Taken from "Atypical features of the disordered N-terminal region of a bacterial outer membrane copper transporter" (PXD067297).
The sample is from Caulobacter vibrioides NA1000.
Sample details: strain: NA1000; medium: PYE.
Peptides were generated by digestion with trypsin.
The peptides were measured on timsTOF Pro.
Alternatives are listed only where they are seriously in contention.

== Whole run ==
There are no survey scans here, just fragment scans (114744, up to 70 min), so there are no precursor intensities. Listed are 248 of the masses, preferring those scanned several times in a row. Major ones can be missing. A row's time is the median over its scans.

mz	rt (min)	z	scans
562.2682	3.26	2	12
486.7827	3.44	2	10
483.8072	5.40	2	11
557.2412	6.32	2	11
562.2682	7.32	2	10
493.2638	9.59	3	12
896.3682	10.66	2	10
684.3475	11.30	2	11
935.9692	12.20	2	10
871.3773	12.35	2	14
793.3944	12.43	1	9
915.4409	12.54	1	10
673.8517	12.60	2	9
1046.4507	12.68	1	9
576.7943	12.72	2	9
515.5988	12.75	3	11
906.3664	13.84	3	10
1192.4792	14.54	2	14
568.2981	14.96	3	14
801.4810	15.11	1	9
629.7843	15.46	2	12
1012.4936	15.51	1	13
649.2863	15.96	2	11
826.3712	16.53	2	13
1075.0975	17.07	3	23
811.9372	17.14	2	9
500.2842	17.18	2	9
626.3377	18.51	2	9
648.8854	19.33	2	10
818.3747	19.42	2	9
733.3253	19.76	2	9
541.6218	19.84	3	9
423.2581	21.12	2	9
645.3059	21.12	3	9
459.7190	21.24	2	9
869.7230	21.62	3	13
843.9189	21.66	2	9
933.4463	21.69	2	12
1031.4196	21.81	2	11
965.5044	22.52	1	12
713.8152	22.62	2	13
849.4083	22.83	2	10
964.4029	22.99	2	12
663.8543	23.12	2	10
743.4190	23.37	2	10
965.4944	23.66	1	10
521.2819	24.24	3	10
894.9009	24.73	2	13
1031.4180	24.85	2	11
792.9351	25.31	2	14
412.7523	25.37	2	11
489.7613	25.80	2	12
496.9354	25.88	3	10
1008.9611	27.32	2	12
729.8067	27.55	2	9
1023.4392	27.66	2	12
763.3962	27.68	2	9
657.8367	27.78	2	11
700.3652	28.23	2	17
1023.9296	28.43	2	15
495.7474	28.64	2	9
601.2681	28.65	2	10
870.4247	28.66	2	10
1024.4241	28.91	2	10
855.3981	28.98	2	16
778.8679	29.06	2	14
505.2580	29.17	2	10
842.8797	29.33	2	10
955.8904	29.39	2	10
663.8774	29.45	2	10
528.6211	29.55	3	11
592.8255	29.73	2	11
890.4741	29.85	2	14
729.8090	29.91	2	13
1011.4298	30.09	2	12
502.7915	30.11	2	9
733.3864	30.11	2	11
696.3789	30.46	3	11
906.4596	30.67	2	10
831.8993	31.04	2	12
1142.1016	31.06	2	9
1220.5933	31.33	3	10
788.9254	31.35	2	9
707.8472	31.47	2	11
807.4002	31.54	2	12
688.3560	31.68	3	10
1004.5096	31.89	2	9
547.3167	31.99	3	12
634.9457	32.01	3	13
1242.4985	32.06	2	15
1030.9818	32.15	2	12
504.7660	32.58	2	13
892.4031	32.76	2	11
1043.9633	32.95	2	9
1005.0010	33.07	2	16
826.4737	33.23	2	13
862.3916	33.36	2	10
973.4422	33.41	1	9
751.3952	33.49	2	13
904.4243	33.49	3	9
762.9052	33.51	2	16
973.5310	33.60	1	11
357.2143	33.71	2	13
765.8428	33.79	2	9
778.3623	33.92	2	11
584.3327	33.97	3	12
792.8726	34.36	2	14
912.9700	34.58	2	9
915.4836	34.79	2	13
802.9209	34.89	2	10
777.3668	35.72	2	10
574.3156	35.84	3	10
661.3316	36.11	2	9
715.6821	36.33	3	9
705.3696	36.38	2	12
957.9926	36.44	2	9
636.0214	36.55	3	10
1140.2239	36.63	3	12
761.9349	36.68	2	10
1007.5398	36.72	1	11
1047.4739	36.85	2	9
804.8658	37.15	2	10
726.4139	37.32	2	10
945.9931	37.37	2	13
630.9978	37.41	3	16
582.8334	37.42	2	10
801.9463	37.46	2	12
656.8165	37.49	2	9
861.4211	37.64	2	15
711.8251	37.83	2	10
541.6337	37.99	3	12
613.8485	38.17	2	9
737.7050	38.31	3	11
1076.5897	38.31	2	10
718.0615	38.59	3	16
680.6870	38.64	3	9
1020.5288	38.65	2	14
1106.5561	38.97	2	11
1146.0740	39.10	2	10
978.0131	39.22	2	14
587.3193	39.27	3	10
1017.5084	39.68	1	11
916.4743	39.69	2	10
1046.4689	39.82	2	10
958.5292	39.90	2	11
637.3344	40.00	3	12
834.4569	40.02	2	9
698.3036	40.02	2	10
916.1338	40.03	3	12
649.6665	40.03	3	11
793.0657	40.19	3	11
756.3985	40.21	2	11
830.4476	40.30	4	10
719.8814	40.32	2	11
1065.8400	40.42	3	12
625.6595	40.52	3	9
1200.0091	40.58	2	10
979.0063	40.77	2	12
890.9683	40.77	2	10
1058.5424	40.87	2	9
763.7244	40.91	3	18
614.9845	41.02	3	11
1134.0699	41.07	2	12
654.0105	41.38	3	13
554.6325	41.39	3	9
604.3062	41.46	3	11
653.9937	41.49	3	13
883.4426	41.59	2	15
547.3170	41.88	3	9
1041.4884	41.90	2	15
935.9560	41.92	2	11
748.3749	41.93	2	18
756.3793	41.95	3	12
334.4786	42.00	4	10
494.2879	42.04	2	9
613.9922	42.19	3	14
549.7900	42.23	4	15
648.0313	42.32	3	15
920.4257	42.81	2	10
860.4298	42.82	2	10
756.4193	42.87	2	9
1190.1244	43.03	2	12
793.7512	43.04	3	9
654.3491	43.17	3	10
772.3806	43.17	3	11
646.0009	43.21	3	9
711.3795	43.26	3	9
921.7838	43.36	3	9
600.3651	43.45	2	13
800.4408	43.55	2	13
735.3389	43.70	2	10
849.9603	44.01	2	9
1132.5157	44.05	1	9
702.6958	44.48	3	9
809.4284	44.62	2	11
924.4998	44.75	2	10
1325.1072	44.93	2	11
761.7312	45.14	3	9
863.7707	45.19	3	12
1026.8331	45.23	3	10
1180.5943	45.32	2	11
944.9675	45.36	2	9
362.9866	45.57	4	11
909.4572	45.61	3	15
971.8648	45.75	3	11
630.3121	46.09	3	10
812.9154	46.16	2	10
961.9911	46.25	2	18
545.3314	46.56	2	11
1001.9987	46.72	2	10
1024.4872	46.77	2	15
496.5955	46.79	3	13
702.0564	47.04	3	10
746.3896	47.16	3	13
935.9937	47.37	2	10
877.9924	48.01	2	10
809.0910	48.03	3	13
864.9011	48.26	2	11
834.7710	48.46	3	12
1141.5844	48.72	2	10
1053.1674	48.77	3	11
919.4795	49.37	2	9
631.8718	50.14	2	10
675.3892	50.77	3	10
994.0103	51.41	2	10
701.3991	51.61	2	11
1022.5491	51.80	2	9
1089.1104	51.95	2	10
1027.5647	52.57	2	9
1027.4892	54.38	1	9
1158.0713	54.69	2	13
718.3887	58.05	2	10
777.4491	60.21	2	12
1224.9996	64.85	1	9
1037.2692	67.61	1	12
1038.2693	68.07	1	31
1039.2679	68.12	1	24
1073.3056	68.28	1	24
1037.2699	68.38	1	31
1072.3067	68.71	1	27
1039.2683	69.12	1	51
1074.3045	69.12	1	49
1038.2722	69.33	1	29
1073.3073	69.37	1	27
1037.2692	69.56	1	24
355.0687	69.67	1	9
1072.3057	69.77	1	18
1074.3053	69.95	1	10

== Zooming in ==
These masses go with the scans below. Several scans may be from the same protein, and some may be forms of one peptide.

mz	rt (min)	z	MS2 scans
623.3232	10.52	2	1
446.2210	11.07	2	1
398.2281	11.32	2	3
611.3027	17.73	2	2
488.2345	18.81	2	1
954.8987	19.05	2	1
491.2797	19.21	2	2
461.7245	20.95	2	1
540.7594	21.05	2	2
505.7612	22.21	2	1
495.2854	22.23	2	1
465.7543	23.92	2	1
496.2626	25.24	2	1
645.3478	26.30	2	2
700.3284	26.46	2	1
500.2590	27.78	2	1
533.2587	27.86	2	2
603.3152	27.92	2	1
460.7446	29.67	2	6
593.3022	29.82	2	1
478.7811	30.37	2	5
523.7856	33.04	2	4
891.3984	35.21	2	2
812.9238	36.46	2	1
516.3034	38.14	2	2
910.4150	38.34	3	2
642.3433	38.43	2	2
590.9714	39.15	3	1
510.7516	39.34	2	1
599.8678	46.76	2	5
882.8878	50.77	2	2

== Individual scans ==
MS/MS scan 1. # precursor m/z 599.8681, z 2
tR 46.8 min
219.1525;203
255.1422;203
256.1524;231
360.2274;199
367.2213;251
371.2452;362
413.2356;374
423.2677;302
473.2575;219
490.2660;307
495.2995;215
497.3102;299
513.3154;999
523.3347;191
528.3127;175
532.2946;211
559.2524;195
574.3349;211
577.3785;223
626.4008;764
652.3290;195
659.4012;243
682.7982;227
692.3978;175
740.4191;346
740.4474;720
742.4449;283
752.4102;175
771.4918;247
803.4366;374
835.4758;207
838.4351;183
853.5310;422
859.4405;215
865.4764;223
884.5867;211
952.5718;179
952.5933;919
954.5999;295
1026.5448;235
Proposed sequence: FVVINLAAVPR
Confidence: 0.99
From: DNA-binding transcriptional regulator NtrC (ntrC, A0A0H3C8A1)
Peak identities:
219.1525;203 (a2)
255.1422;203 (y2-NH3)
256.1524;231 (none)
360.2274;199 (none)
367.2213;251 (none)
371.2452;362 (y3)
413.2356;374 (none)
423.2677;302 (none)
473.2575;219 (none)
490.2660;307 (none)
495.2995;215 (none)
497.3102;299 (none)
513.3154;999 (y5)
523.3347;191 (none)
528.3127;175 (none)
532.2946;211 (none)
559.2524;195 (none)
574.3349;211 (none)
577.3785;223 (none)
626.4008;764 (y6)
652.3290;195 (none)
659.4012;243 (none)
682.7982;227 (none)
692.3978;175 (none)
740.4191;346 (none)
740.4474;720 (y7)
742.4449;283 (none)
752.4102;175 (none)
771.4918;247 (none)
803.4366;374 (none)
835.4758;207 (none)
838.4351;183 (none)
853.5310;422 (y8)
859.4405;215 (none)
865.4764;223 (none)
884.5867;211 (none)
952.5718;179 (none)
952.5933;919 (y9)
954.5999;295 (none)
1026.5448;235 (none)

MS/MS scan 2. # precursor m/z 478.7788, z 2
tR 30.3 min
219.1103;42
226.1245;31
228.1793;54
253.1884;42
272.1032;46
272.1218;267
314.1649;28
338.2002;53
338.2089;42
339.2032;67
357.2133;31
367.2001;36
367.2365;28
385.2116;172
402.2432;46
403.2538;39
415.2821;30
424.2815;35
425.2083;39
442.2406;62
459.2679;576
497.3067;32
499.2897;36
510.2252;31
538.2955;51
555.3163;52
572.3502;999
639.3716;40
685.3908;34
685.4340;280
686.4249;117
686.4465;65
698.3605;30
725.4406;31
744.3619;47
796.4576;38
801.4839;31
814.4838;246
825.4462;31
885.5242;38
Proposed sequence: AAEILGLNR
Confidence: 0.99
From: DNA-binding transcriptional regulator NtrC (ntrC, A0A0H3C8A1)
Peak identities:
219.1103;42 (none)
226.1245;31 (none)
228.1793;54 (none)
253.1884;42 (none)
272.1032;46 (none)
272.1218;267 (b3)
314.1649;28 (none)
338.2002;53 (none)
338.2089;42 (none)
339.2032;67 (none)
357.2133;31 (a4)
367.2001;36 (b4-H2O)
367.2365;28 (none)
385.2116;172 (b4)
402.2432;46 (y3)
403.2538;39 (none)
415.2821;30 (none)
424.2815;35 (none)
425.2083;39 (none)
442.2406;62 (y4-NH3)
459.2679;576 (y4)
497.3067;32 (none)
499.2897;36 (none)
510.2252;31 (none)
538.2955;51 (none)
555.3163;52 (b6)
572.3502;999 (y5)
639.3716;40 (none)
685.3908;34 (none)
685.4340;280 (y6)
686.4249;117 (none)
686.4465;65 (none)
698.3605;30 (none)
725.4406;31 (none)
744.3619;47 (none)
796.4576;38 (y7-H2O)
801.4839;31 (none)
814.4838;246 (y7)
825.4462;31 (none)
885.5242;38 (y8)

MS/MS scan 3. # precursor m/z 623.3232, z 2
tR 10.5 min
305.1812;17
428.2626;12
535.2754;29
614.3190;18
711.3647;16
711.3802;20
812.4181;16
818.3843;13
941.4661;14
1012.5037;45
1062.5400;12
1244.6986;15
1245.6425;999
Proposed sequence: ALSRPADTEASK
Confidence: 0.90
From: DNA-binding transcriptional regulator NtrC (ntrC, A0A0H3C8A1)
Peak identities:
305.1812;17 (y3)
428.2626;12 (b4)
535.2754;29 (y5)
614.3190;18 (p-H2O 2+)
711.3647;16 (none)
711.3802;20 (b7)
812.4181;16 (b8)
818.3843;13 (y8)
941.4661;14 (b9)
1012.5037;45 (b10)
1062.5400;12 (none)
1244.6986;15 (none)
1245.6425;999 (p)

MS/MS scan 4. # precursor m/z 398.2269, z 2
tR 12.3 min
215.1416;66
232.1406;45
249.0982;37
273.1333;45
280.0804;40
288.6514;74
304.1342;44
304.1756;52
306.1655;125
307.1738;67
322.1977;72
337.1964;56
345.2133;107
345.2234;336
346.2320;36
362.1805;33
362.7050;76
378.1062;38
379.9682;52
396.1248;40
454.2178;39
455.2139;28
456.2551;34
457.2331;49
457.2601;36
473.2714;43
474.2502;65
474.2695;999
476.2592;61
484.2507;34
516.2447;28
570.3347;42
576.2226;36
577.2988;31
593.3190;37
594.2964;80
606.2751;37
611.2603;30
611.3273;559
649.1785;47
Proposed sequence: ALHELGR
Confidence: 0.99
From: DNA-binding transcriptional regulator NtrC (ntrC, A0A0H3C8A1)
Peak identities:
215.1416;66 (none)
232.1406;45 (y2)
249.0982;37 (none)
273.1333;45 (none)
280.0804;40 (none)
288.6514;74 (none)
304.1342;44 (none)
304.1756;52 (b3-H2O)
306.1655;125 (y5 2+)
307.1738;67 (none)
322.1977;72 (none)
337.1964;56 (none)
345.2133;107 (none)
345.2234;336 (y3)
346.2320;36 (none)
362.1805;33 (none)
362.7050;76 (y6 2+)
378.1062;38 (none)
379.9682;52 (none)
396.1248;40 (none)
454.2178;39 (none)
455.2139;28 (none)
456.2551;34 (y4-H2O)
457.2331;49 (y4-NH3)
457.2601;36 (none)
473.2714;43 (none)
474.2502;65 (none)
474.2695;999 (y4)
476.2592;61 (none)
484.2507;34 (none)
516.2447;28 (none)
570.3347;42 (none)
576.2226;36 (none)
577.2988;31 (none)
593.3190;37 (y5-H2O)
594.2964;80 (y5-NH3)
606.2751;37 (none)
611.2603;30 (none)
611.3273;559 (y5)
649.1785;47 (none)

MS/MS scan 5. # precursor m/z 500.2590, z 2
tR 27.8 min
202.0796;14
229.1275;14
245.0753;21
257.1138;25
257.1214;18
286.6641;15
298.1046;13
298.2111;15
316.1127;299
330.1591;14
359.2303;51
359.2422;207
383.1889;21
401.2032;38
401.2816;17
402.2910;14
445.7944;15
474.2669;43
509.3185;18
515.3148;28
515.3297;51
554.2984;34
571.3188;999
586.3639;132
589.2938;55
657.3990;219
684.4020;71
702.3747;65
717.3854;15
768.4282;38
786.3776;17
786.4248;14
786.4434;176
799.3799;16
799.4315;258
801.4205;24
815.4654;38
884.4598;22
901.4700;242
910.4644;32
Proposed sequence: AEDIPDLAR
Confidence: 0.99
From: DNA-binding transcriptional regulator NtrC (ntrC, A0A0H3C8A1)
Peak identities:
202.0796;14 (none)
229.1275;14 (y2-NH3)
245.0753;21 (int(ED))
257.1138;25 (none)
257.1214;18 (none)
286.6641;15 (none)
298.1046;13 (b3-H2O)
298.2111;15 (none)
316.1127;299 (b3)
330.1591;14 (none)
359.2303;51 (none)
359.2422;207 (y3)
383.1889;21 (none)
401.2032;38 (none)
401.2816;17 (none)
402.2910;14 (none)
445.7944;15 (none)
474.2669;43 (y4)
509.3185;18 (none)
515.3148;28 (none)
515.3297;51 (none)
554.2984;34 (y5-NH3)
571.3188;999 (y5)
586.3639;132 (none)
589.2938;55 (none)
657.3990;219 (none)
684.4020;71 (y6)
702.3747;65 (none)
717.3854;15 (none)
768.4282;38 (none)
786.3776;17 (none)
786.4248;14 (none)
786.4434;176 (none)
799.3799;16 (none)
799.4315;258 (y7)
801.4205;24 (none)
815.4654;38 (none)
884.4598;22 (none)
901.4700;242 (none)
910.4644;32 (y8-H2O)
Further peaks fit a co-eluting peptide: VDEAANLLR, 2+, precursor 500.78. Ions: y4 515.3297, y5 586.3639, y6 657.3990, y7 786.4434, y8 901.4700

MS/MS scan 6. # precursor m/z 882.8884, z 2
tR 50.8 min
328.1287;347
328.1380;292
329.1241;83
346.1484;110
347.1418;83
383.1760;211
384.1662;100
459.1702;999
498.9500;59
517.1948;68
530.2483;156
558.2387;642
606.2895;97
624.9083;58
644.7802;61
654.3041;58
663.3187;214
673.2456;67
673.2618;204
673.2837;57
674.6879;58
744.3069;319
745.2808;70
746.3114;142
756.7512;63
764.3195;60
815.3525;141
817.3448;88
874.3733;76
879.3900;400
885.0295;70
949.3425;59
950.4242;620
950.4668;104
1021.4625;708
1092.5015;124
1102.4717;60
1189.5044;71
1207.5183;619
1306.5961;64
Proposed sequence: C[+39.9949]LAMVDAAADTGC[+57.0215]DAIK
Confidence: 0.70
From: NeuB-family N-acetylneuraminate synthase (CCNA_02961, A0A0H3CBW2), if the peptide is right
Peak identities:
328.1287;347 (b3)
328.1380;292 (none)
329.1241;83 (none)
346.1484;110 (none)
347.1418;83 (none)
383.1760;211 (none)
384.1662;100 (none)
459.1702;999 (b4)
498.9500;59 (none)
517.1948;68 (none)
530.2483;156 (a5)
558.2387;642 (b5)
606.2895;97 (y5)
624.9083;58 (none)
644.7802;61 (none)
654.3041;58 (none)
663.3187;214 (y6)
673.2456;67 (none)
673.2618;204 (b6)
673.2837;57 (none)
674.6879;58 (none)
744.3069;319 (b7)
745.2808;70 (none)
746.3114;142 (none)
756.7512;63 (none)
764.3195;60 (none)
815.3525;141 (b8)
817.3448;88 (none)
874.3733;76 (p-NH3 2+)
879.3900;400 (y8)
885.0295;70 (none)
949.3425;59 (none)
950.4242;620 (y9)
950.4668;104 (none)
1021.4625;708 (y10)
1092.5015;124 (y11)
1102.4717;60 (b11)
1189.5044;71 (y12-H2O)
1207.5183;619 (y12)
1306.5961;64 (y13)

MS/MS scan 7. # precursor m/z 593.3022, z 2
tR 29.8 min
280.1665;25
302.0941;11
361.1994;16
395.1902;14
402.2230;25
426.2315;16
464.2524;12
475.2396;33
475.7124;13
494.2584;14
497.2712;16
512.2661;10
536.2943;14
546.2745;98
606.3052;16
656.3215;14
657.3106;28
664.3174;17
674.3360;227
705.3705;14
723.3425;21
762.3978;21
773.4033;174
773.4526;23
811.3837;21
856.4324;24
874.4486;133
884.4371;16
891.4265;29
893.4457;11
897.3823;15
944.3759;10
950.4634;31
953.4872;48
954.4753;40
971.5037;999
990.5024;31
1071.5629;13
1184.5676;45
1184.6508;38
Proposed sequence: DVPTVQANWR
Confidence: 0.99
From: Carbamoyl phosphate synthase small chain (carA, Q9A4J7)
Peak identities:
280.1665;25 (none)
302.0941;11 (none)
361.1994;16 (y2)
395.1902;14 (b4-H2O)
402.2230;25 (none)
426.2315;16 (int(PTVQ))
464.2524;12 (none)
475.2396;33 (y3)
475.7124;13 (none)
494.2584;14 (b5-H2O)
497.2712;16 (int(PTVQA))
512.2661;10 (b5)
536.2943;14 (none)
546.2745;98 (y4)
606.3052;16 (none)
656.3215;14 (none)
657.3106;28 (y5-NH3)
664.3174;17 (none)
674.3360;227 (y5)
705.3705;14 (none)
723.3425;21 (none)
762.3978;21 (none)
773.4033;174 (y6)
773.4526;23 (none)
811.3837;21 (none)
856.4324;24 (y7-H2O)
874.4486;133 (y7)
884.4371;16 (none)
891.4265;29 (none)
893.4457;11 (none)
897.3823;15 (none)
944.3759;10 (none)
950.4634;31 (none)
953.4872;48 (y8-H2O)
954.4753;40 (y8-NH3)
971.5037;999 (y8)
990.5024;31 (none)
1071.5629;13 (none)
1184.5676;45 (none)
1184.6508;38 (none)

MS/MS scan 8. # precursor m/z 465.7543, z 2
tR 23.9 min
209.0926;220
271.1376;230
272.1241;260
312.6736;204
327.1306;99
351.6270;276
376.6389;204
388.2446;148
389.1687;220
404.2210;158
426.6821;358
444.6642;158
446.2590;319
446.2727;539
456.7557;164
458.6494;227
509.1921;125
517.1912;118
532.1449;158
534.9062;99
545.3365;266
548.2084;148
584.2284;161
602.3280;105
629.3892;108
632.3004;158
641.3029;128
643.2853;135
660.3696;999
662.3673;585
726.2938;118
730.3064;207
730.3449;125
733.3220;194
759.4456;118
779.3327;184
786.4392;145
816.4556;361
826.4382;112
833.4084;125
Proposed sequence: NGVDVTGLR
Confidence: 0.99
From: protein-tyrosine-phosphatase (CCNA_02453, A0A0H3C937)
Peak identities:
209.0926;220 (none)
271.1376;230 (b3)
272.1241;260 (int(GVD))
312.6736;204 (none)
327.1306;99 (none)
351.6270;276 (none)
376.6389;204 (none)
388.2446;148 (none)
389.1687;220 (none)
404.2210;158 (none)
426.6821;358 (none)
444.6642;158 (none)
446.2590;319 (none)
446.2727;539 (y4)
456.7557;164 (p-H2O 2+)
458.6494;227 (none)
509.1921;125 (none)
517.1912;118 (none)
532.1449;158 (none)
534.9062;99 (none)
545.3365;266 (y5)
548.2084;148 (none)
584.2284;161 (none)
602.3280;105 (none)
629.3892;108 (none)
632.3004;158 (none)
641.3029;128 (none)
643.2853;135 (none)
660.3696;999 (y6)
662.3673;585 (none)
726.2938;118 (none)
730.3064;207 (none)
730.3449;125 (none)
733.3220;194 (none)
759.4456;118 (y7)
779.3327;184 (none)
786.4392;145 (none)
816.4556;361 (y8)
826.4382;112 (none)
833.4084;125 (none)

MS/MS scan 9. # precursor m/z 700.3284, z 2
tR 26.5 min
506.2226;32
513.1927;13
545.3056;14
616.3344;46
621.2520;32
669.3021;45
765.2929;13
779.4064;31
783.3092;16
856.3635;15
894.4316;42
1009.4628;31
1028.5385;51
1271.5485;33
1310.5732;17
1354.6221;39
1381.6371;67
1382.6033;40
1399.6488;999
Proposed sequence: KDFDDYAGLEAR
Confidence: 0.99
From: Ribosome maturation factor RimP (rimP, B8GX01)
Peak identities:
506.2226;32 (b4)
513.1927;13 (none)
545.3056;14 (y5)
616.3344;46 (y6)
621.2520;32 (b5)
669.3021;45 (none)
765.2929;13 (none)
779.4064;31 (y7)
783.3092;16 (none)
856.3635;15 (none)
894.4316;42 (y8)
1009.4628;31 (y9)
1028.5385;51 (none)
1271.5485;33 (y11)
1310.5732;17 (none)
1354.6221;39 (none)
1381.6371;67 (none)
1382.6033;40 (none)
1399.6488;999 (p)

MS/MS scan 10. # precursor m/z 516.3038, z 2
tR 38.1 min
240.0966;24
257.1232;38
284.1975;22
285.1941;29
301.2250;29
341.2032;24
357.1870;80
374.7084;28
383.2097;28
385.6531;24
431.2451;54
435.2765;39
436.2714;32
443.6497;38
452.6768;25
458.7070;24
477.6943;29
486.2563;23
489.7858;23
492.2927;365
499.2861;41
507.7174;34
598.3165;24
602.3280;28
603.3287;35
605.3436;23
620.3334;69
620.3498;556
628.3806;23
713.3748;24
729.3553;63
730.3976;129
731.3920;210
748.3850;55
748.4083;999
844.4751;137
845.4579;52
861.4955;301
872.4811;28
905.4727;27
Proposed sequence: GLIQQGLFR
Confidence: 0.99
From: DNA-binding transcriptional regulator NtrC (ntrC, A0A0H3C8A1)
Peak identities:
240.0966;24 (none)
257.1232;38 (int(QQ))
284.1975;22 (b3)
285.1941;29 (none)
301.2250;29 (none)
341.2032;24 (none)
357.1870;80 (none)
374.7084;28 (y6 2+)
383.2097;28 (none)
385.6531;24 (none)
431.2451;54 (y7 2+)
435.2765;39 (y3)
436.2714;32 (none)
443.6497;38 (none)
452.6768;25 (none)
458.7070;24 (none)
477.6943;29 (none)
486.2563;23 (none)
489.7858;23 (none)
492.2927;365 (y4)
499.2861;41 (none)
507.7174;34 (none)
598.3165;24 (none)
602.3280;28 (none)
603.3287;35 (y5-NH3)
605.3436;23 (none)
620.3334;69 (none)
620.3498;556 (y5)
628.3806;23 (none)
713.3748;24 (none)
729.3553;63 (none)
730.3976;129 (none)
731.3920;210 (y6-NH3)
748.3850;55 (none)
748.4083;999 (y6)
844.4751;137 (y7-NH3)
845.4579;52 (none)
861.4955;301 (y7)
872.4811;28 (none)
905.4727;27 (none)

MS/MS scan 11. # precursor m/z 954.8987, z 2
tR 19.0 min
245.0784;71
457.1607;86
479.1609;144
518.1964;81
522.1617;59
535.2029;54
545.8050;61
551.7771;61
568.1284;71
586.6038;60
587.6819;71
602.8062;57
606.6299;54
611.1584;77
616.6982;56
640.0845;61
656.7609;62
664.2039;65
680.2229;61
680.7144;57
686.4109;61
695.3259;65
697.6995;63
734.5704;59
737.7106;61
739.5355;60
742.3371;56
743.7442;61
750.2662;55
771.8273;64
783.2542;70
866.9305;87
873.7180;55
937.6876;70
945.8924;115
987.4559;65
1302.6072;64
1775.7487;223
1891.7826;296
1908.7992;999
Proposed sequence: AARLESDNEDLSESEED
Confidence: 0.60
From: Ribosome maturation factor RimP (rimP, B8GX01), if the peptide is right
Peak identities:
245.0784;71 (y2-H2O)
457.1607;86 (none)
479.1609;144 (y4)
518.1964;81 (none)
522.1617;59 (none)
535.2029;54 (none)
545.8050;61 (none)
551.7771;61 (none)
568.1284;71 (none)
586.6038;60 (none)
587.6819;71 (none)
602.8062;57 (none)
606.6299;54 (none)
611.1584;77 (none)
616.6982;56 (none)
640.0845;61 (none)
656.7609;62 (none)
664.2039;65 (none)
680.2229;61 (none)
680.7144;57 (none)
686.4109;61 (none)
695.3259;65 (none)
697.6995;63 (none)
734.5704;59 (none)
737.7106;61 (none)
739.5355;60 (none)
742.3371;56 (none)
743.7442;61 (none)
750.2662;55 (none)
771.8273;64 (none)
783.2542;70 (none)
866.9305;87 (none)
873.7180;55 (none)
937.6876;70 (none)
945.8924;115 (p-H2O 2+)
987.4559;65 (none)
1302.6072;64 (none)
1775.7487;223 (b16)
1891.7826;296 (none)
1908.7992;999 (p)

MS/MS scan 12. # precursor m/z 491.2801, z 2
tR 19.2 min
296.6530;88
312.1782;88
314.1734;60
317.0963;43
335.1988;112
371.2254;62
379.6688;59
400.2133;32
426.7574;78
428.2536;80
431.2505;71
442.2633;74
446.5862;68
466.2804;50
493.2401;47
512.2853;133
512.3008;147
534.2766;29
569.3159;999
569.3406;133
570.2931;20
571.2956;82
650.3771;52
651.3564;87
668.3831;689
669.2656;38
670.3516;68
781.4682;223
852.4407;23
Proposed sequence: EAIVGLSHR
Confidence: 0.99
From: ABC-transporter substrate binding protein (CCNA_01249, A0A0H3C630)
Peak identities:
296.6530;88 (none)
312.1782;88 (y2)
314.1734;60 (b3)
317.0963;43 (none)
335.1988;112 (none)
371.2254;62 (none)
379.6688;59 (none)
400.2133;32 (none)
426.7574;78 (y8 2+)
428.2536;80 (none)
431.2505;71 (none)
442.2633;74 (none)
446.5862;68 (none)
466.2804;50 (none)
493.2401;47 (none)
512.2853;133 (none)
512.3008;147 (y4)
534.2766;29 (none)
569.3159;999 (y5)
569.3406;133 (none)
570.2931;20 (none)
571.2956;82 (none)
650.3771;52 (y6-H2O)
651.3564;87 (y6-NH3)
668.3831;689 (y6)
669.2656;38 (none)
670.3516;68 (none)
781.4682;223 (y7)
852.4407;23 (none)

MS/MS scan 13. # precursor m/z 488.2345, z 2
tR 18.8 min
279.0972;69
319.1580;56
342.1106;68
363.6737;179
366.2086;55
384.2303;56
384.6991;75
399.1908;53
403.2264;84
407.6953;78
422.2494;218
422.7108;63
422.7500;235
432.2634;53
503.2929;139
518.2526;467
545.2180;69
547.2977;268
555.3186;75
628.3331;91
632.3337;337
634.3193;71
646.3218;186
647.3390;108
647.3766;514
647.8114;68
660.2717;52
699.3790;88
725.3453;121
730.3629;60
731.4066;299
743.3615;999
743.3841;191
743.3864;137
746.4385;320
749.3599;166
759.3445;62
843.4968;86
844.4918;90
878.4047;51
Proposed sequence: MTPQDLDR
Confidence: 0.98
From: Repair PSII-family membrane protein (CCNA_03570, A0A0H3CFA7)
Peak identities:
279.0972;69 (none)
319.1580;56 (none)
342.1106;68 (none)
363.6737;179 (y6-NH3 2+)
366.2086;55 (none)
384.2303;56 (none)
384.6991;75 (none)
399.1908;53 (none)
403.2264;84 (y3)
407.6953;78 (none)
422.2494;218 (none)
422.7108;63 (y7 2+)
422.7500;235 (none)
432.2634;53 (none)
503.2929;139 (none)
518.2526;467 (y4)
545.2180;69 (none)
547.2977;268 (none)
555.3186;75 (none)
628.3331;91 (none)
632.3337;337 (none)
634.3193;71 (none)
646.3218;186 (none)
647.3390;108 (none)
647.3766;514 (none)
647.8114;68 (none)
660.2717;52 (none)
699.3790;88 (none)
725.3453;121 (y6-H2O)
730.3629;60 (none)
731.4066;299 (none)
743.3615;999 (y6)
743.3841;191 (none)
743.3864;137 (none)
746.4385;320 (none)
749.3599;166 (none)
759.3445;62 (none)
843.4968;86 (none)
844.4918;90 (none)
878.4047;51 (none)

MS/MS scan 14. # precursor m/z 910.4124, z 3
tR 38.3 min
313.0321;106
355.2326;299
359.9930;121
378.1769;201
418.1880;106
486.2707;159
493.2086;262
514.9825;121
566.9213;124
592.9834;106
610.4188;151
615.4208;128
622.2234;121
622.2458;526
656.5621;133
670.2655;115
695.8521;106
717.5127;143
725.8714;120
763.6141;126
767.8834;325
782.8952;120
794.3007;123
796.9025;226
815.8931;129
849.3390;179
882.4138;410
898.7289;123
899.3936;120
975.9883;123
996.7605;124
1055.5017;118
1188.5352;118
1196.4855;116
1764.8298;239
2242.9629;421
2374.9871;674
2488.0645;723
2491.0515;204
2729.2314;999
Proposed sequence: LQIMAEHPLLEDGSGGDMNVEDC[+57.0215]AK
Confidence: 0.90
From: Ribosome maturation factor RimP (rimP, B8GX01)
Peak identities:
313.0321;106 (none)
355.2326;299 (b3)
359.9930;121 (none)
378.1769;201 (y3)
418.1880;106 (y7 2+)
486.2707;159 (b4)
493.2086;262 (y4)
514.9825;121 (none)
566.9213;124 (none)
592.9834;106 (none)
610.4188;151 (none)
615.4208;128 (none)
622.2234;121 (none)
622.2458;526 (y5)
656.5621;133 (none)
670.2655;115 (y13 2+)
695.8521;106 (b12 2+)
717.5127;143 (none)
725.8714;120 (none)
763.6141;126 (none)
767.8834;325 (b14 2+)
782.8952;120 (none)
794.3007;123 (none)
796.9025;226 (none)
815.8931;129 (b16-H2O 2+)
849.3390;179 (none)
882.4138;410 (b17 2+)
898.7289;123 (none)
899.3936;120 (none)
975.9883;123 (none)
996.7605;124 (none)
1055.5017;118 (none)
1188.5352;118 (none)
1196.4855;116 (none)
1764.8298;239 (none)
2242.9629;421 (none)
2374.9871;674 (y22)
2488.0645;723 (y23)
2491.0515;204 (none)
2729.2314;999 (none)

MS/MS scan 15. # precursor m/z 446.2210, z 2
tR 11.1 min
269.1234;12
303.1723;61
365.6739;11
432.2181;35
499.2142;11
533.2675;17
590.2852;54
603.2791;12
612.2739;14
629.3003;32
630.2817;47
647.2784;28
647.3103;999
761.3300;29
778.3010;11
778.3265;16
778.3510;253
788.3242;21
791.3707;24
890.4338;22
Proposed sequence: LMGGTEQR
Confidence: 0.99
From: Ribosome maturation factor RimP (rimP, B8GX01)
Peak identities:
269.1234;12 (none)
303.1723;61 (y2)
365.6739;11 (none)
432.2181;35 (y3)
499.2142;11 (none)
533.2675;17 (y4)
590.2852;54 (y5)
603.2791;12 (none)
612.2739;14 (none)
629.3003;32 (y6-H2O)
630.2817;47 (y6-NH3)
647.2784;28 (none)
647.3103;999 (y6)
761.3300;29 (y7-NH3)
778.3010;11 (none)
778.3265;16 (none)
778.3510;253 (y7)
788.3242;21 (none)
791.3707;24 (none)
890.4338;22 (none)

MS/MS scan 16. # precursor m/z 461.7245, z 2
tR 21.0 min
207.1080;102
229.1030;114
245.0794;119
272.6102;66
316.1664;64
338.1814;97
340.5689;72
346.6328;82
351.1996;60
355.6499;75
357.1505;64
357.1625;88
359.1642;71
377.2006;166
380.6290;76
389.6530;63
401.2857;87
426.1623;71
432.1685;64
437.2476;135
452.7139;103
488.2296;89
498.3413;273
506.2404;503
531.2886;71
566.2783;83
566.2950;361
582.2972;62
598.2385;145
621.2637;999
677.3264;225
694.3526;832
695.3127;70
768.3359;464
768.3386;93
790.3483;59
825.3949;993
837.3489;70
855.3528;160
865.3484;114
Proposed sequence: PMQEVYR
Confidence: 0.99
From: DNA-binding transcriptional regulator NtrC (ntrC, A0A0H3C8A1)
Peak identities:
207.1080;102 (none)
229.1030;114 (b2)
245.0794;119 (none)
272.6102;66 (none)
316.1664;64 (none)
338.1814;97 (y2)
340.5689;72 (none)
346.6328;82 (none)
351.1996;60 (none)
355.6499;75 (none)
357.1505;64 (none)
357.1625;88 (b3)
359.1642;71 (none)
377.2006;166 (none)
380.6290;76 (none)
389.6530;63 (none)
401.2857;87 (none)
426.1623;71 (none)
432.1685;64 (none)
437.2476;135 (y3)
452.7139;103 (p-H2O 2+)
488.2296;89 (none)
498.3413;273 (none)
506.2404;503 (none)
531.2886;71 (none)
566.2783;83 (none)
566.2950;361 (y4)
582.2972;62 (none)
598.2385;145 (none)
621.2637;999 (none)
677.3264;225 (y5-NH3)
694.3526;832 (y5)
695.3127;70 (none)
768.3359;464 (none)
768.3386;93 (none)
790.3483;59 (none)
825.3949;993 (y6)
837.3489;70 (none)
855.3528;160 (none)
865.3484;114 (none)

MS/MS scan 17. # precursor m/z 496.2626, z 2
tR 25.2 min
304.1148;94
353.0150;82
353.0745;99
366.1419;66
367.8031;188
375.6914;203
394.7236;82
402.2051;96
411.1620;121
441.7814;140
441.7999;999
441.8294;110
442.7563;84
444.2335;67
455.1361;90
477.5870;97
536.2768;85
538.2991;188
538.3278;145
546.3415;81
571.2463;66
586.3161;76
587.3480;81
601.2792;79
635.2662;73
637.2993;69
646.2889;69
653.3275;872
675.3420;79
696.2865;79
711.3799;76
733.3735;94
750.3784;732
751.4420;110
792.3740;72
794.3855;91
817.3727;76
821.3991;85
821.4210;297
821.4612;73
Proposed sequence: AVAPDSYLR
Confidence: 0.99
From: ABC-transporter substrate binding protein (CCNA_01249, A0A0H3C630)
Peak identities:
304.1148;94 (none)
353.0150;82 (none)
353.0745;99 (none)
366.1419;66 (none)
367.8031;188 (none)
375.6914;203 (y6 2+)
394.7236;82 (none)
402.2051;96 (y7-H2O 2+)
411.1620;121 (none)
441.7814;140 (none)
441.7999;999 (none)
441.8294;110 (none)
442.7563;84 (none)
444.2335;67 (none)
455.1361;90 (none)
477.5870;97 (none)
536.2768;85 (none)
538.2991;188 (y4)
538.3278;145 (none)
546.3415;81 (none)
571.2463;66 (none)
586.3161;76 (none)
587.3480;81 (none)
601.2792;79 (none)
635.2662;73 (none)
637.2993;69 (none)
646.2889;69 (none)
653.3275;872 (y5)
675.3420;79 (none)
696.2865;79 (none)
711.3799;76 (none)
733.3735;94 (none)
750.3784;732 (y6)
751.4420;110 (none)
792.3740;72 (none)
794.3855;91 (none)
817.3727;76 (none)
821.3991;85 (none)
821.4210;297 (y7)
821.4612;73 (none)

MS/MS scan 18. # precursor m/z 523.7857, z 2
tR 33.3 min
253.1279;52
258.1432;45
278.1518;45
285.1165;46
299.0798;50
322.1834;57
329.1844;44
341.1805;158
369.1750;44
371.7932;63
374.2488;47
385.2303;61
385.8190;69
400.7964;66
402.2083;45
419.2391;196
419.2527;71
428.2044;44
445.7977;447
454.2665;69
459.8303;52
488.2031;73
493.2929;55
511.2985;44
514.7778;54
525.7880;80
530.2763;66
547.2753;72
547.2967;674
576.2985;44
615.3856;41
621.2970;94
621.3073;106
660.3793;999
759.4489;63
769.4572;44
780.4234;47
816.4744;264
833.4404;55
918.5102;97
Proposed sequence: ETGVIQFPR
Confidence: 0.99
From: 3-hydroxy-3-methylglutaryl CoA synthase (CCNA_01498, A0A0H3C882)
Peak identities:
253.1279;52 (none)
258.1432;45 (int(TGV))
278.1518;45 (none)
285.1165;46 (none)
299.0798;50 (none)
322.1834;57 (y5-NH3 2+)
329.1844;44 (none)
341.1805;158 (none)
369.1750;44 (b4-H2O)
371.7932;63 (none)
374.2488;47 (none)
385.2303;61 (none)
385.8190;69 (none)
400.7964;66 (none)
402.2083;45 (y3-NH3)
419.2391;196 (y3)
419.2527;71 (none)
428.2044;44 (none)
445.7977;447 (none)
454.2665;69 (none)
459.8303;52 (none)
488.2031;73 (none)
493.2929;55 (none)
511.2985;44 (none)
514.7778;54 (p-H2O 2+)
525.7880;80 (none)
530.2763;66 (y4-NH3)
547.2753;72 (none)
547.2967;674 (y4)
576.2985;44 (none)
615.3856;41 (none)
621.2970;94 (none)
621.3073;106 (none)
660.3793;999 (y5)
759.4489;63 (y6)
769.4572;44 (none)
780.4234;47 (none)
816.4744;264 (y7)
833.4404;55 (none)
918.5102;97 (none)

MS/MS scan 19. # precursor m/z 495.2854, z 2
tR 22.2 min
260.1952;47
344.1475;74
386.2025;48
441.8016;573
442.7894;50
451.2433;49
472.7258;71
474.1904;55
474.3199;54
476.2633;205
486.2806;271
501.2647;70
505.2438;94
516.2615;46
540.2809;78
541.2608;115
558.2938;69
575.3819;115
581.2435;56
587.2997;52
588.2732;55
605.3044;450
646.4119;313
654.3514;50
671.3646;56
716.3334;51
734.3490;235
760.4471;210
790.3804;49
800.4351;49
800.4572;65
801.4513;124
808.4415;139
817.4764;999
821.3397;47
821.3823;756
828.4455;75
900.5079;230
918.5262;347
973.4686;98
Proposed sequence: ATGNATTLLK
Confidence: 0.99
From: DNA-binding transcriptional regulator NtrC (ntrC, A0A0H3C8A1)
Peak identities:
260.1952;47 (y2)
344.1475;74 (none)
386.2025;48 (none)
441.8016;573 (none)
442.7894;50 (none)
451.2433;49 (none)
472.7258;71 (none)
474.1904;55 (none)
474.3199;54 (y4)
476.2633;205 (none)
486.2806;271 (p-H2O 2+)
501.2647;70 (none)
505.2438;94 (none)
516.2615;46 (none)
540.2809;78 (none)
541.2608;115 (none)
558.2938;69 (none)
575.3819;115 (y5)
581.2435;56 (none)
587.2997;52 (none)
588.2732;55 (none)
605.3044;450 (none)
646.4119;313 (y6)
654.3514;50 (none)
671.3646;56 (none)
716.3334;51 (none)
734.3490;235 (none)
760.4471;210 (y7)
790.3804;49 (none)
800.4351;49 (none)
800.4572;65 (y8-NH3)
801.4513;124 (none)
808.4415;139 (none)
817.4764;999 (y8)
821.3397;47 (none)
821.3823;756 (none)
828.4455;75 (none)
900.5079;230 (y9-H2O)
918.5262;347 (y9)
973.4686;98 (none)
Further peaks fit a co-eluting peptide: GISEEAVMR, 2+, precursor 496.25. Ions: y4 476.2633, y5 605.3044, y6 734.3490, y7 821.3823

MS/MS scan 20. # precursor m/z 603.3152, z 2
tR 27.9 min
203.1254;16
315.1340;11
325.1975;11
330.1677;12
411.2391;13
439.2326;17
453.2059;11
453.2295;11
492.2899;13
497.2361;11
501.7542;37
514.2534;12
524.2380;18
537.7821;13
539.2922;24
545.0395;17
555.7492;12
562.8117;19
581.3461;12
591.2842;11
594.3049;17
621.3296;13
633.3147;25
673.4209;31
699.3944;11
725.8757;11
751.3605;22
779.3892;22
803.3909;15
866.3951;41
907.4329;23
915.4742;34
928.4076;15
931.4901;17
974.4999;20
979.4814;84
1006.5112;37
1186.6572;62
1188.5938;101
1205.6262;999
Proposed sequence: ERVEAELFGR
Confidence: 0.90
From: DNA-binding transcriptional regulator NtrC (ntrC, A0A0H3C8A1)
Peak identities:
203.1254;16 (none)
315.1340;11 (none)
325.1975;11 (none)
330.1677;12 (none)
411.2391;13 (none)
439.2326;17 (none)
453.2059;11 (none)
453.2295;11 (none)
492.2899;13 (y4)
497.2361;11 (b4-NH3)
501.7542;37 (none)
514.2534;12 (b4)
524.2380;18 (none)
537.7821;13 (none)
539.2922;24 (none)
545.0395;17 (none)
555.7492;12 (none)
562.8117;19 (none)
581.3461;12 (none)
591.2842;11 (none)
594.3049;17 (p-H2O 2+)
621.3296;13 (y5)
633.3147;25 (none)
673.4209;31 (none)
699.3944;11 (none)
725.8757;11 (none)
751.3605;22 (none)
779.3892;22 (none)
803.3909;15 (y7-H2O)
866.3951;41 (none)
907.4329;23 (none)
915.4742;34 (none)
928.4076;15 (none)
931.4901;17 (none)
974.4999;20 (b8)
979.4814;84 (none)
1006.5112;37 (none)
1186.6572;62 (none)
1188.5938;101 (none)
1205.6262;999 (p)
Further peaks fit a co-eluting peptide: QVLDNLTM[+15.9949]EK, 2+, precursor 603.80. Ions: y4 524.2380, y6 751.3605, y7 866.3951, y8 979.4814

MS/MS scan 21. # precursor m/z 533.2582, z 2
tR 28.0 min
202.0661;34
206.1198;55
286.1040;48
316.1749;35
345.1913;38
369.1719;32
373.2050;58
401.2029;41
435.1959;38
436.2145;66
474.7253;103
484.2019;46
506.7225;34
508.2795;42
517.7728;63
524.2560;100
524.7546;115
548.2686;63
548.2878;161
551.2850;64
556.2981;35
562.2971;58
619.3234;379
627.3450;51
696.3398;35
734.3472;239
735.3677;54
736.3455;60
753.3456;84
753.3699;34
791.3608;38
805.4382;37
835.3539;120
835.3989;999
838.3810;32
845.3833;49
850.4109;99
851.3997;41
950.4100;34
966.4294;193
Proposed sequence: VMTDALMER
Confidence: 0.99
From: Ribosome maturation factor RimP (rimP, B8GX01)
Peak identities:
202.0661;34 (none)
206.1198;55 (none)
286.1040;48 (none)
316.1749;35 (none)
345.1913;38 (none)
369.1719;32 (none)
373.2050;58 (none)
401.2029;41 (int(TDAL))
435.1959;38 (y3)
436.2145;66 (none)
474.7253;103 (y8-H2O 2+)
484.2019;46 (none)
506.7225;34 (none)
508.2795;42 (none)
517.7728;63 (none)
524.2560;100 (p-H2O 2+)
524.7546;115 (p-H2O 2+ 13C)
548.2686;63 (none)
548.2878;161 (y4)
551.2850;64 (none)
556.2981;35 (none)
562.2971;58 (none)
619.3234;379 (y5)
627.3450;51 (none)
696.3398;35 (none)
734.3472;239 (y6)
735.3677;54 (none)
736.3455;60 (none)
753.3456;84 (none)
753.3699;34 (none)
791.3608;38 (none)
805.4382;37 (none)
835.3539;120 (none)
835.3989;999 (y7)
838.3810;32 (none)
845.3833;49 (none)
850.4109;99 (none)
851.3997;41 (none)
950.4100;34 (none)
966.4294;193 (y8)

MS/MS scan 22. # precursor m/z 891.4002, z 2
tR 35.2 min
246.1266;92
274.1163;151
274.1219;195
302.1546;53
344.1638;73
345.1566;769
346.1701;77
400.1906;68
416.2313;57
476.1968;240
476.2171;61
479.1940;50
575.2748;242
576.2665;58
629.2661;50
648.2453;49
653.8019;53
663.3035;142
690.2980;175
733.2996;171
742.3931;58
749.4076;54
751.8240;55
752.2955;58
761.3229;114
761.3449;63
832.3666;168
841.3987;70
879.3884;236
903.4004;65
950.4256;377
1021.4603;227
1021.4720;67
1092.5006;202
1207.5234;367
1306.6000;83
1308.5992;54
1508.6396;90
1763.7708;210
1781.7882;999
Proposed sequence: C[+57.0215]LAMVDAAADTGC[+57.0215]DAIK
Confidence: 0.99
From: NeuB-family N-acetylneuraminate synthase (CCNA_02961, A0A0H3CBW2)
Peak identities:
246.1266;92 (a2)
274.1163;151 (none)
274.1219;195 (b2)
302.1546;53 (int(AMV))
344.1638;73 (none)
345.1566;769 (b3)
346.1701;77 (none)
400.1906;68 (none)
416.2313;57 (none)
476.1968;240 (b4)
476.2171;61 (none)
479.1940;50 (none)
575.2748;242 (b5)
576.2665;58 (none)
629.2661;50 (none)
648.2453;49 (none)
653.8019;53 (y13 2+)
663.3035;142 (y6)
690.2980;175 (b6)
733.2996;171 (none)
742.3931;58 (none)
749.4076;54 (none)
751.8240;55 (none)
752.2955;58 (none)
761.3229;114 (b7)
761.3449;63 (none)
832.3666;168 (b8)
841.3987;70 (none)
879.3884;236 (y8)
903.4004;65 (b9)
950.4256;377 (y9)
1021.4603;227 (y10)
1021.4720;67 (none)
1092.5006;202 (y11)
1207.5234;367 (y12)
1306.6000;83 (y13)
1308.5992;54 (none)
1508.6396;90 (none)
1763.7708;210 (none)
1781.7882;999 (p)

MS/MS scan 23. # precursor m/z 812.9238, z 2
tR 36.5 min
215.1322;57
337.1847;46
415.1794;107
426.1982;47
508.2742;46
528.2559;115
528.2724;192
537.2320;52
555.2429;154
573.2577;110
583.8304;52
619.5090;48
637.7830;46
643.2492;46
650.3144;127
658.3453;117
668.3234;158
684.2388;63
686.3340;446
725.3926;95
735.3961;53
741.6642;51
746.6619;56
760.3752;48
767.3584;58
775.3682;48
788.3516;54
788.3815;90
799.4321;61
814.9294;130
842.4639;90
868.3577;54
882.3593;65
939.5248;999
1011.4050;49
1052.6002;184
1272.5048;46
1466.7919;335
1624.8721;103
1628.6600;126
Proposed sequence: SAPSTEIPPSIEIAGR
Confidence: 0.90
From: NeuB-family N-acetylneuraminate synthase (CCNA_02961, A0A0H3CBW2)
Peak identities:
215.1322;57 (none)
337.1847;46 (none)
415.1794;107 (int(PSTE))
426.1982;47 (b5-H2O)
508.2742;46 (none)
528.2559;115 (none)
528.2724;192 (y5-NH3)
537.2320;52 (none)
555.2429;154 (b6-H2O)
573.2577;110 (b6)
583.8304;52 (none)
619.5090;48 (none)
637.7830;46 (none)
643.2492;46 (none)
650.3144;127 (none)
658.3453;117 (none)
668.3234;158 (b7-H2O)
684.2388;63 (none)
686.3340;446 (b7)
725.3926;95 (y14-NH3 2+)
735.3961;53 (none)
741.6642;51 (none)
746.6619;56 (none)
760.3752;48 (none)
767.3584;58 (none)
775.3682;48 (none)
788.3516;54 (none)
788.3815;90 (none)
799.4321;61 (none)
814.9294;130 (none)
842.4639;90 (y8)
868.3577;54 (none)
882.3593;65 (none)
939.5248;999 (y9)
1011.4050;49 (none)
1052.6002;184 (y10)
1272.5048;46 (none)
1466.7919;335 (y14)
1624.8721;103 (none)
1628.6600;126 (none)

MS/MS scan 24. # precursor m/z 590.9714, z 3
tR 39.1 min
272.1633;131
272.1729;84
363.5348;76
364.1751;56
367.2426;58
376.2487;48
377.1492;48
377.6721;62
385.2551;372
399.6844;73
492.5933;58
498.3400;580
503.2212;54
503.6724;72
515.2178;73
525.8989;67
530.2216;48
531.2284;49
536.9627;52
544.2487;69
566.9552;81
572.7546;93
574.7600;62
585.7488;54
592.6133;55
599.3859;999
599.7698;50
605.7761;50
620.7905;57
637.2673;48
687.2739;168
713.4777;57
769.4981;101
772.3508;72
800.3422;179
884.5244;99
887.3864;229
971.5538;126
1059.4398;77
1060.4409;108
Proposed sequence: GDDRNELSDGLTILPR
Confidence: 0.99
From: Repair PSII-family membrane protein (CCNA_03570, A0A0H3CFA7)
Peak identities:
272.1633;131 (int(GLT))
272.1729;84 (y2)
363.5348;76 (none)
364.1751;56 (none)
367.2426;58 (none)
376.2487;48 (y7-H2O 2+)
377.1492;48 (none)
377.6721;62 (none)
385.2551;372 (y3)
399.6844;73 (none)
492.5933;58 (none)
498.3400;580 (y4)
503.2212;54 (none)
503.6724;72 (none)
515.2178;73 (int(DRNE))
525.8989;67 (none)
530.2216;48 (b10 2+)
531.2284;49 (none)
536.9627;52 (none)
544.2487;69 (none)
566.9552;81 (none)
572.7546;93 (none)
574.7600;62 (none)
585.7488;54 (none)
592.6133;55 (none)
599.3859;999 (y5)
599.7698;50 (none)
605.7761;50 (none)
620.7905;57 (none)
637.2673;48 (none)
687.2739;168 (b6)
713.4777;57 (none)
769.4981;101 (y7)
772.3508;72 (none)
800.3422;179 (b7)
884.5244;99 (y8)
887.3864;229 (b8)
971.5538;126 (y9)
1059.4398;77 (b10)
1060.4409;108 (none)

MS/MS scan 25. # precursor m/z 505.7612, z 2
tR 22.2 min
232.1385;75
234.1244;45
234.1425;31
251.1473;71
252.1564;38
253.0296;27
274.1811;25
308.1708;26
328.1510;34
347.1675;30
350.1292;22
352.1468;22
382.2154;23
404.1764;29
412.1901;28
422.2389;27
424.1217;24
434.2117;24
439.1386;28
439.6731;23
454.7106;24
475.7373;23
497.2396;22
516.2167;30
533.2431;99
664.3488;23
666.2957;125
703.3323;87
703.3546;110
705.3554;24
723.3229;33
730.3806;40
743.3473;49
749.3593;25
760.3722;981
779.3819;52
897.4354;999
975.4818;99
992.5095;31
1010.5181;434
Proposed sequence: IHGGLWDGR
Confidence: 0.99
From: NeuB-family N-acetylneuraminate synthase (CCNA_02961, A0A0H3CBW2)
Peak identities:
232.1385;75 (y2)
234.1244;45 (none)
234.1425;31 (none)
251.1473;71 (b2)
252.1564;38 (none)
253.0296;27 (none)
274.1811;25 (none)
308.1708;26 (b3)
328.1510;34 (none)
347.1675;30 (y3)
350.1292;22 (none)
352.1468;22 (none)
382.2154;23 (none)
404.1764;29 (none)
412.1901;28 (none)
422.2389;27 (none)
424.1217;24 (none)
434.2117;24 (none)
439.1386;28 (none)
439.6731;23 (none)
454.7106;24 (none)
475.7373;23 (none)
497.2396;22 (p-NH3 2+)
516.2167;30 (y4-NH3)
533.2431;99 (y4)
664.3488;23 (b6)
666.2957;125 (none)
703.3323;87 (none)
703.3546;110 (y6)
705.3554;24 (none)
723.3229;33 (none)
730.3806;40 (none)
743.3473;49 (y7-NH3)
749.3593;25 (none)
760.3722;981 (y7)
779.3819;52 (b7)
897.4354;999 (y8)
975.4818;99 (none)
992.5095;31 (none)
1010.5181;434 (p)

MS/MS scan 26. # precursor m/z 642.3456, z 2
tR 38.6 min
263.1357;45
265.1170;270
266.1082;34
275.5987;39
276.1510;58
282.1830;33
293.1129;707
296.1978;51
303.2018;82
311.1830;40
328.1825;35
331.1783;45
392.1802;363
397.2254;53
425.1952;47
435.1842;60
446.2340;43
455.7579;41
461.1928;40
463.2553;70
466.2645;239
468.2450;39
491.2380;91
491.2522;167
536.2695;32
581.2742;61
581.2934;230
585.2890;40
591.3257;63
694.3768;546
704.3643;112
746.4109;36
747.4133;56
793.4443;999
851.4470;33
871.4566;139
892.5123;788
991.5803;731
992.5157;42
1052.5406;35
Proposed sequence: YEVVVIDYGVK
Confidence: 0.99
From: Carbamoyl phosphate synthase small chain (carA, Q9A4J7)
Peak identities:
263.1357;45 (none)
265.1170;270 (a2)
266.1082;34 (none)
275.5987;39 (none)
276.1510;58 (none)
282.1830;33 (none)
293.1129;707 (b2)
296.1978;51 (none)
303.2018;82 (y3)
311.1830;40 (none)
328.1825;35 (none)
331.1783;45 (none)
392.1802;363 (b3)
397.2254;53 (y7 2+)
425.1952;47 (none)
435.1842;60 (int(DYGV))
446.2340;43 (none)
455.7579;41 (none)
461.1928;40 (none)
463.2553;70 (a4)
466.2645;239 (y4)
468.2450;39 (none)
491.2380;91 (none)
491.2522;167 (b4)
536.2695;32 (none)
581.2742;61 (none)
581.2934;230 (y5)
585.2890;40 (none)
591.3257;63 (none)
694.3768;546 (y6)
704.3643;112 (none)
746.4109;36 (none)
747.4133;56 (none)
793.4443;999 (y7)
851.4470;33 (none)
871.4566;139 (none)
892.5123;788 (y8)
991.5803;731 (y9)
992.5157;42 (none)
1052.5406;35 (none)

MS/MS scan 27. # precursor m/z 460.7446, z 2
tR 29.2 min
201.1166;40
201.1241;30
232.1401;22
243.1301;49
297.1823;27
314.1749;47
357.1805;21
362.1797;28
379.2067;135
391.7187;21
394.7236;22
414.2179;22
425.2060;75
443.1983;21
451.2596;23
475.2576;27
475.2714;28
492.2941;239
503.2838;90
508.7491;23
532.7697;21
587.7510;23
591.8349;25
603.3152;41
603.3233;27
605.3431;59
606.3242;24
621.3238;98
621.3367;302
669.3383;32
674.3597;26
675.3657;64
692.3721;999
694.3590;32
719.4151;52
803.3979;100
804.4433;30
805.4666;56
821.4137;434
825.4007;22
Proposed sequence: VEAELFGR
Confidence: 0.99
From: DNA-binding transcriptional regulator NtrC (ntrC, A0A0H3C8A1)
Peak identities:
201.1166;40 (none)
201.1241;30 (a2)
232.1401;22 (y2)
243.1301;49 (none)
297.1823;27 (none)
314.1749;47 (none)
357.1805;21 (none)
362.1797;28 (y3-NH3)
379.2067;135 (y3)
391.7187;21 (none)
394.7236;22 (none)
414.2179;22 (none)
425.2060;75 (none)
443.1983;21 (none)
451.2596;23 (none)
475.2576;27 (none)
475.2714;28 (y4-NH3)
492.2941;239 (y4)
503.2838;90 (none)
508.7491;23 (none)
532.7697;21 (none)
587.7510;23 (none)
591.8349;25 (none)
603.3152;41 (none)
603.3233;27 (y5-H2O)
605.3431;59 (none)
606.3242;24 (none)
621.3238;98 (none)
621.3367;302 (y5)
669.3383;32 (none)
674.3597;26 (y6-H2O)
675.3657;64 (none)
692.3721;999 (y6)
694.3590;32 (none)
719.4151;52 (none)
803.3979;100 (y7-H2O)
804.4433;30 (none)
805.4666;56 (none)
821.4137;434 (y7)
825.4007;22 (none)

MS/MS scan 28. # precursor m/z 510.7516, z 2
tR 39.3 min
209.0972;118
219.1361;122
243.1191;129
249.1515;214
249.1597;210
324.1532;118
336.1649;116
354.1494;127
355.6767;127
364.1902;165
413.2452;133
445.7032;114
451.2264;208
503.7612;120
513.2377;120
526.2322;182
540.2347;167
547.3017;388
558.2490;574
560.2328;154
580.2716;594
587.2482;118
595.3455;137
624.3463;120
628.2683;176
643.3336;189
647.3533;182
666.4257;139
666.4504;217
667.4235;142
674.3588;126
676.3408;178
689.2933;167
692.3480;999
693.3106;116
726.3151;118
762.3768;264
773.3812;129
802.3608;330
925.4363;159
Proposed sequence: not identified

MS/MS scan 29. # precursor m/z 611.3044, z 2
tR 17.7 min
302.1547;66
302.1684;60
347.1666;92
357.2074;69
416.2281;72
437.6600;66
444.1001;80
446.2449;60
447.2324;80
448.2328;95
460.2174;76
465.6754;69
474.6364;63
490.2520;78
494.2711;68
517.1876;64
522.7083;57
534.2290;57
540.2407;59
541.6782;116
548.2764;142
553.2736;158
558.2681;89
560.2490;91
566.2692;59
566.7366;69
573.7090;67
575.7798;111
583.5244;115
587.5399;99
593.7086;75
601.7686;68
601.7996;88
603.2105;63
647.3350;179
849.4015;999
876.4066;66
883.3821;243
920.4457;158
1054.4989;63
Proposed sequence: SITASDVTGSQR
Confidence: 0.90
From: 3-hydroxy-3-methylglutaryl CoA synthase (CCNA_01498, A0A0H3C882)
Peak identities:
302.1547;66 (none)
302.1684;60 (b3)
347.1666;92 (none)
357.2074;69 (none)
416.2281;72 (none)
437.6600;66 (none)
444.1001;80 (none)
446.2449;60 (none)
447.2324;80 (y4)
448.2328;95 (none)
460.2174;76 (none)
465.6754;69 (none)
474.6364;63 (none)
490.2520;78 (none)
494.2711;68 (none)
517.1876;64 (none)
522.7083;57 (none)
534.2290;57 (none)
540.2407;59 (none)
541.6782;116 (none)
548.2764;142 (y5)
553.2736;158 (none)
558.2681;89 (none)
560.2490;91 (none)
566.2692;59 (none)
566.7366;69 (none)
573.7090;67 (none)
575.7798;111 (none)
583.5244;115 (none)
587.5399;99 (none)
593.7086;75 (none)
601.7686;68 (none)
601.7996;88 (none)
603.2105;63 (none)
647.3350;179 (y6)
849.4015;999 (y8)
876.4066;66 (none)
883.3821;243 (none)
920.4457;158 (y9)
1054.4989;63 (none)

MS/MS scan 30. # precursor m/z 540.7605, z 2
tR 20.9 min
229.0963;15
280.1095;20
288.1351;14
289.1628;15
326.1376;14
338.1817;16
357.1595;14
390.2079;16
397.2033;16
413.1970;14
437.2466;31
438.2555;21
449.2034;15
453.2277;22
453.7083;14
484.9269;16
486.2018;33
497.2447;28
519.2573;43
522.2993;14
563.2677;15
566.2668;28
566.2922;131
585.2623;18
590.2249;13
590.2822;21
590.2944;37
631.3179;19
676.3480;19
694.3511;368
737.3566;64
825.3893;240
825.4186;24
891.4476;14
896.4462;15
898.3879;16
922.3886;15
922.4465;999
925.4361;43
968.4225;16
Relative to scan 16, this peptide measures about 158.07 Da heavier. Shared peaks include that scan's y2, y3, y4, y5 and y6.
Proposed sequence: SAPMQEVYR
Confidence: 0.99
From: DNA-binding transcriptional regulator NtrC (ntrC, A0A0H3C8A1)
Peak identities:
229.0963;15 (none)
280.1095;20 (none)
288.1351;14 (none)
289.1628;15 (none)
326.1376;14 (none)
338.1817;16 (y2)
357.1595;14 (int(PMQ))
390.2079;16 (none)
397.2033;16 (none)
413.1970;14 (y6 2+)
437.2466;31 (y3)
438.2555;21 (none)
449.2034;15 (none)
453.2277;22 (none)
453.7083;14 (none)
484.9269;16 (none)
486.2018;33 (int(PMQE))
497.2447;28 (y8 2+)
519.2573;43 (none)
522.2993;14 (none)
563.2677;15 (none)
566.2668;28 (none)
566.2922;131 (y4)
585.2623;18 (none)
590.2249;13 (none)
590.2822;21 (none)
590.2944;37 (none)
631.3179;19 (none)
676.3480;19 (y5-H2O)
694.3511;368 (y5)
737.3566;64 (none)
825.3893;240 (y6)
825.4186;24 (none)
891.4476;14 (none)
896.4462;15 (none)
898.3879;16 (none)
922.3886;15 (none)
922.4465;999 (y7)
925.4361;43 (none)
968.4225;16 (none)

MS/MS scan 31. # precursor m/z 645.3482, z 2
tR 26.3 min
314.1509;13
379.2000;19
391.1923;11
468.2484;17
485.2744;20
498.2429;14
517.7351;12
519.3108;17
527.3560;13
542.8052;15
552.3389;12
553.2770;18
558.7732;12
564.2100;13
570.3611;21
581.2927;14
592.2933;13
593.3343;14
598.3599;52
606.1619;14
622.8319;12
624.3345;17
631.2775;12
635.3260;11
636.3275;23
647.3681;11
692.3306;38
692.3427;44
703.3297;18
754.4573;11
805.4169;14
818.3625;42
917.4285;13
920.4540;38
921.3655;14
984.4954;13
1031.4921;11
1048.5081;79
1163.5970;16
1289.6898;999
Proposed sequence: KIQDLGVEMTR
Confidence: 0.99
From: DNA-binding transcriptional regulator NtrC (ntrC, A0A0H3C8A1)
Peak identities:
314.1509;13 (none)
379.2000;19 (none)
391.1923;11 (none)
468.2484;17 (b4-NH3)
485.2744;20 (b4)
498.2429;14 (none)
517.7351;12 (none)
519.3108;17 (none)
527.3560;13 (none)
542.8052;15 (none)
552.3389;12 (none)
553.2770;18 (none)
558.7732;12 (none)
564.2100;13 (none)
570.3611;21 (a5)
581.2927;14 (y10 2+)
592.2933;13 (none)
593.3343;14 (none)
598.3599;52 (b5)
606.1619;14 (none)
622.8319;12 (none)
624.3345;17 (none)
631.2775;12 (none)
635.3260;11 (y5)
636.3275;23 (none)
647.3681;11 (none)
692.3306;38 (none)
692.3427;44 (y6)
703.3297;18 (none)
754.4573;11 (b7)
805.4169;14 (y7)
818.3625;42 (none)
917.4285;13 (none)
920.4540;38 (y8)
921.3655;14 (none)
984.4954;13 (none)
1031.4921;11 (y9-NH3)
1048.5081;79 (y9)
1163.5970;16 (none)
1289.6898;999 (p)

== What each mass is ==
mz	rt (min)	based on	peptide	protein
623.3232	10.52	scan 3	ALSRPADTEASK	ntrC
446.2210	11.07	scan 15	LMGGTEQR	rimP
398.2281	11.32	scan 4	ALHELGR	ntrC
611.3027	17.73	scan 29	SITASDVTGSQR	3-hydroxy-3-methylglutaryl CoA synthase (A0A0H3C882)
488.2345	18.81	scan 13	MTPQDLDR	Repair PSII-family membrane protein (A0A0H3CFA7)
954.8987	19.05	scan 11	AARLESDNEDLSESEED (uncertain)	rimP, if the peptide is right
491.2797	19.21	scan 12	EAIVGLSHR	ABC-transporter substrate binding protein (A0A0H3C630)
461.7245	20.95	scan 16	PMQEVYR	ntrC
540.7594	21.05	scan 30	SAPMQEVYR	ntrC
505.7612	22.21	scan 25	IHGGLWDGR	NeuB-family N-acetylneuraminate synthase (A0A0H3CBW2)
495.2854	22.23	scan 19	ATGNATTLLK	ntrC
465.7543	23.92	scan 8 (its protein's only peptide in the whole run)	NGVDVTGLR	protein-tyrosine-phosphatase (A0A0H3C937) (rests on one peptide)
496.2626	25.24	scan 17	AVAPDSYLR	ABC-transporter substrate binding protein (A0A0H3C630)
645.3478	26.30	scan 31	KIQDLGVEMTR	ntrC
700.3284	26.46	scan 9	KDFDDYAGLEAR	rimP
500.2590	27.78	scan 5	AEDIPDLAR	ntrC
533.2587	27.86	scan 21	VMTDALMER	rimP
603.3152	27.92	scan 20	ERVEAELFGR	ntrC
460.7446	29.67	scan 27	VEAELFGR	ntrC
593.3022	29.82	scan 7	DVPTVQANWR	carA
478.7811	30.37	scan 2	AAEILGLNR	ntrC
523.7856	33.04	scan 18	ETGVIQFPR	3-hydroxy-3-methylglutaryl CoA synthase (A0A0H3C882)
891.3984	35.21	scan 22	C[+57.0215]LAMVDAAADTGC[+57.0215]DAIK	NeuB-family N-acetylneuraminate synthase (A0A0H3CBW2)
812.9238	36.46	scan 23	SAPSTEIPPSIEIAGR	NeuB-family N-acetylneuraminate synthase (A0A0H3CBW2)
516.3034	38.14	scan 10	GLIQQGLFR	ntrC
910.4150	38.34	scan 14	LQIMAEHPLLEDGSGGDMNVEDC[+57.0215]AK	rimP
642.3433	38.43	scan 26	YEVVVIDYGVK	carA
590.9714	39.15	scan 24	GDDRNELSDGLTILPR	Repair PSII-family membrane protein (A0A0H3CFA7)
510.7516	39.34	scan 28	unlabelled	-
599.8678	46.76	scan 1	FVVINLAAVPR	ntrC
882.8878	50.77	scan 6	C[+39.9949]LAMVDAAADTGC[+57.0215]DAIK (uncertain)	NeuB-family N-acetylneuraminate synthase (A0A0H3CBW2), if the peptide is right

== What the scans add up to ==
- Scans 1, 2, 3, 4, 5, 10, 16, 19, 20, 27, 30 and 31: 12 peptides of DNA-binding transcriptional regulator NtrC (ntrC, A0A0H3C8A1). These scans cover residues 34-43, 120-131, 148-156, 184-190, 196-216, 281-289, 310-318, 446-454 and 460-470 of its 473 residues.
- Scans 7 and 26: 2 peptides of Carbamoyl phosphate synthase small chain (carA, Q9A4J7). These scans cover residues 94-103 and 201-211 of its 388 residues.
- Scans 9, 14, 15 and 21: 4 peptides of Ribosome maturation factor RimP (rimP, B8GX01). These scans cover residues 31-38, 40-64, 100-111 and 161-169 of its 191 residues. Scan 11 may belong here too.
- Scans 12 and 17: 2 peptides of ABC-transporter substrate binding protein (CCNA_01249, A0A0H3C630). These scans cover residues 45-62 of its 268 residues.
- Scans 13 and 24: 2 peptides of Repair PSII-family membrane protein (CCNA_03570, A0A0H3CFA7). These scans cover residues 1-8 and 213-228 of its 229 residues.
- Scans 18 and 29: 2 peptides of 3-hydroxy-3-methylglutaryl CoA synthase (CCNA_01498, A0A0H3C882). These scans cover residues 100-111 and 368-376 of its 488 residues.
- Scans 22, 23 and 25: 3 peptides of NeuB-family N-acetylneuraminate synthase (CCNA_02961, A0A0H3CBW2). These scans cover residues 2-17, 42-58 and 78-86 of its 356 residues. Scan 6 may belong here too.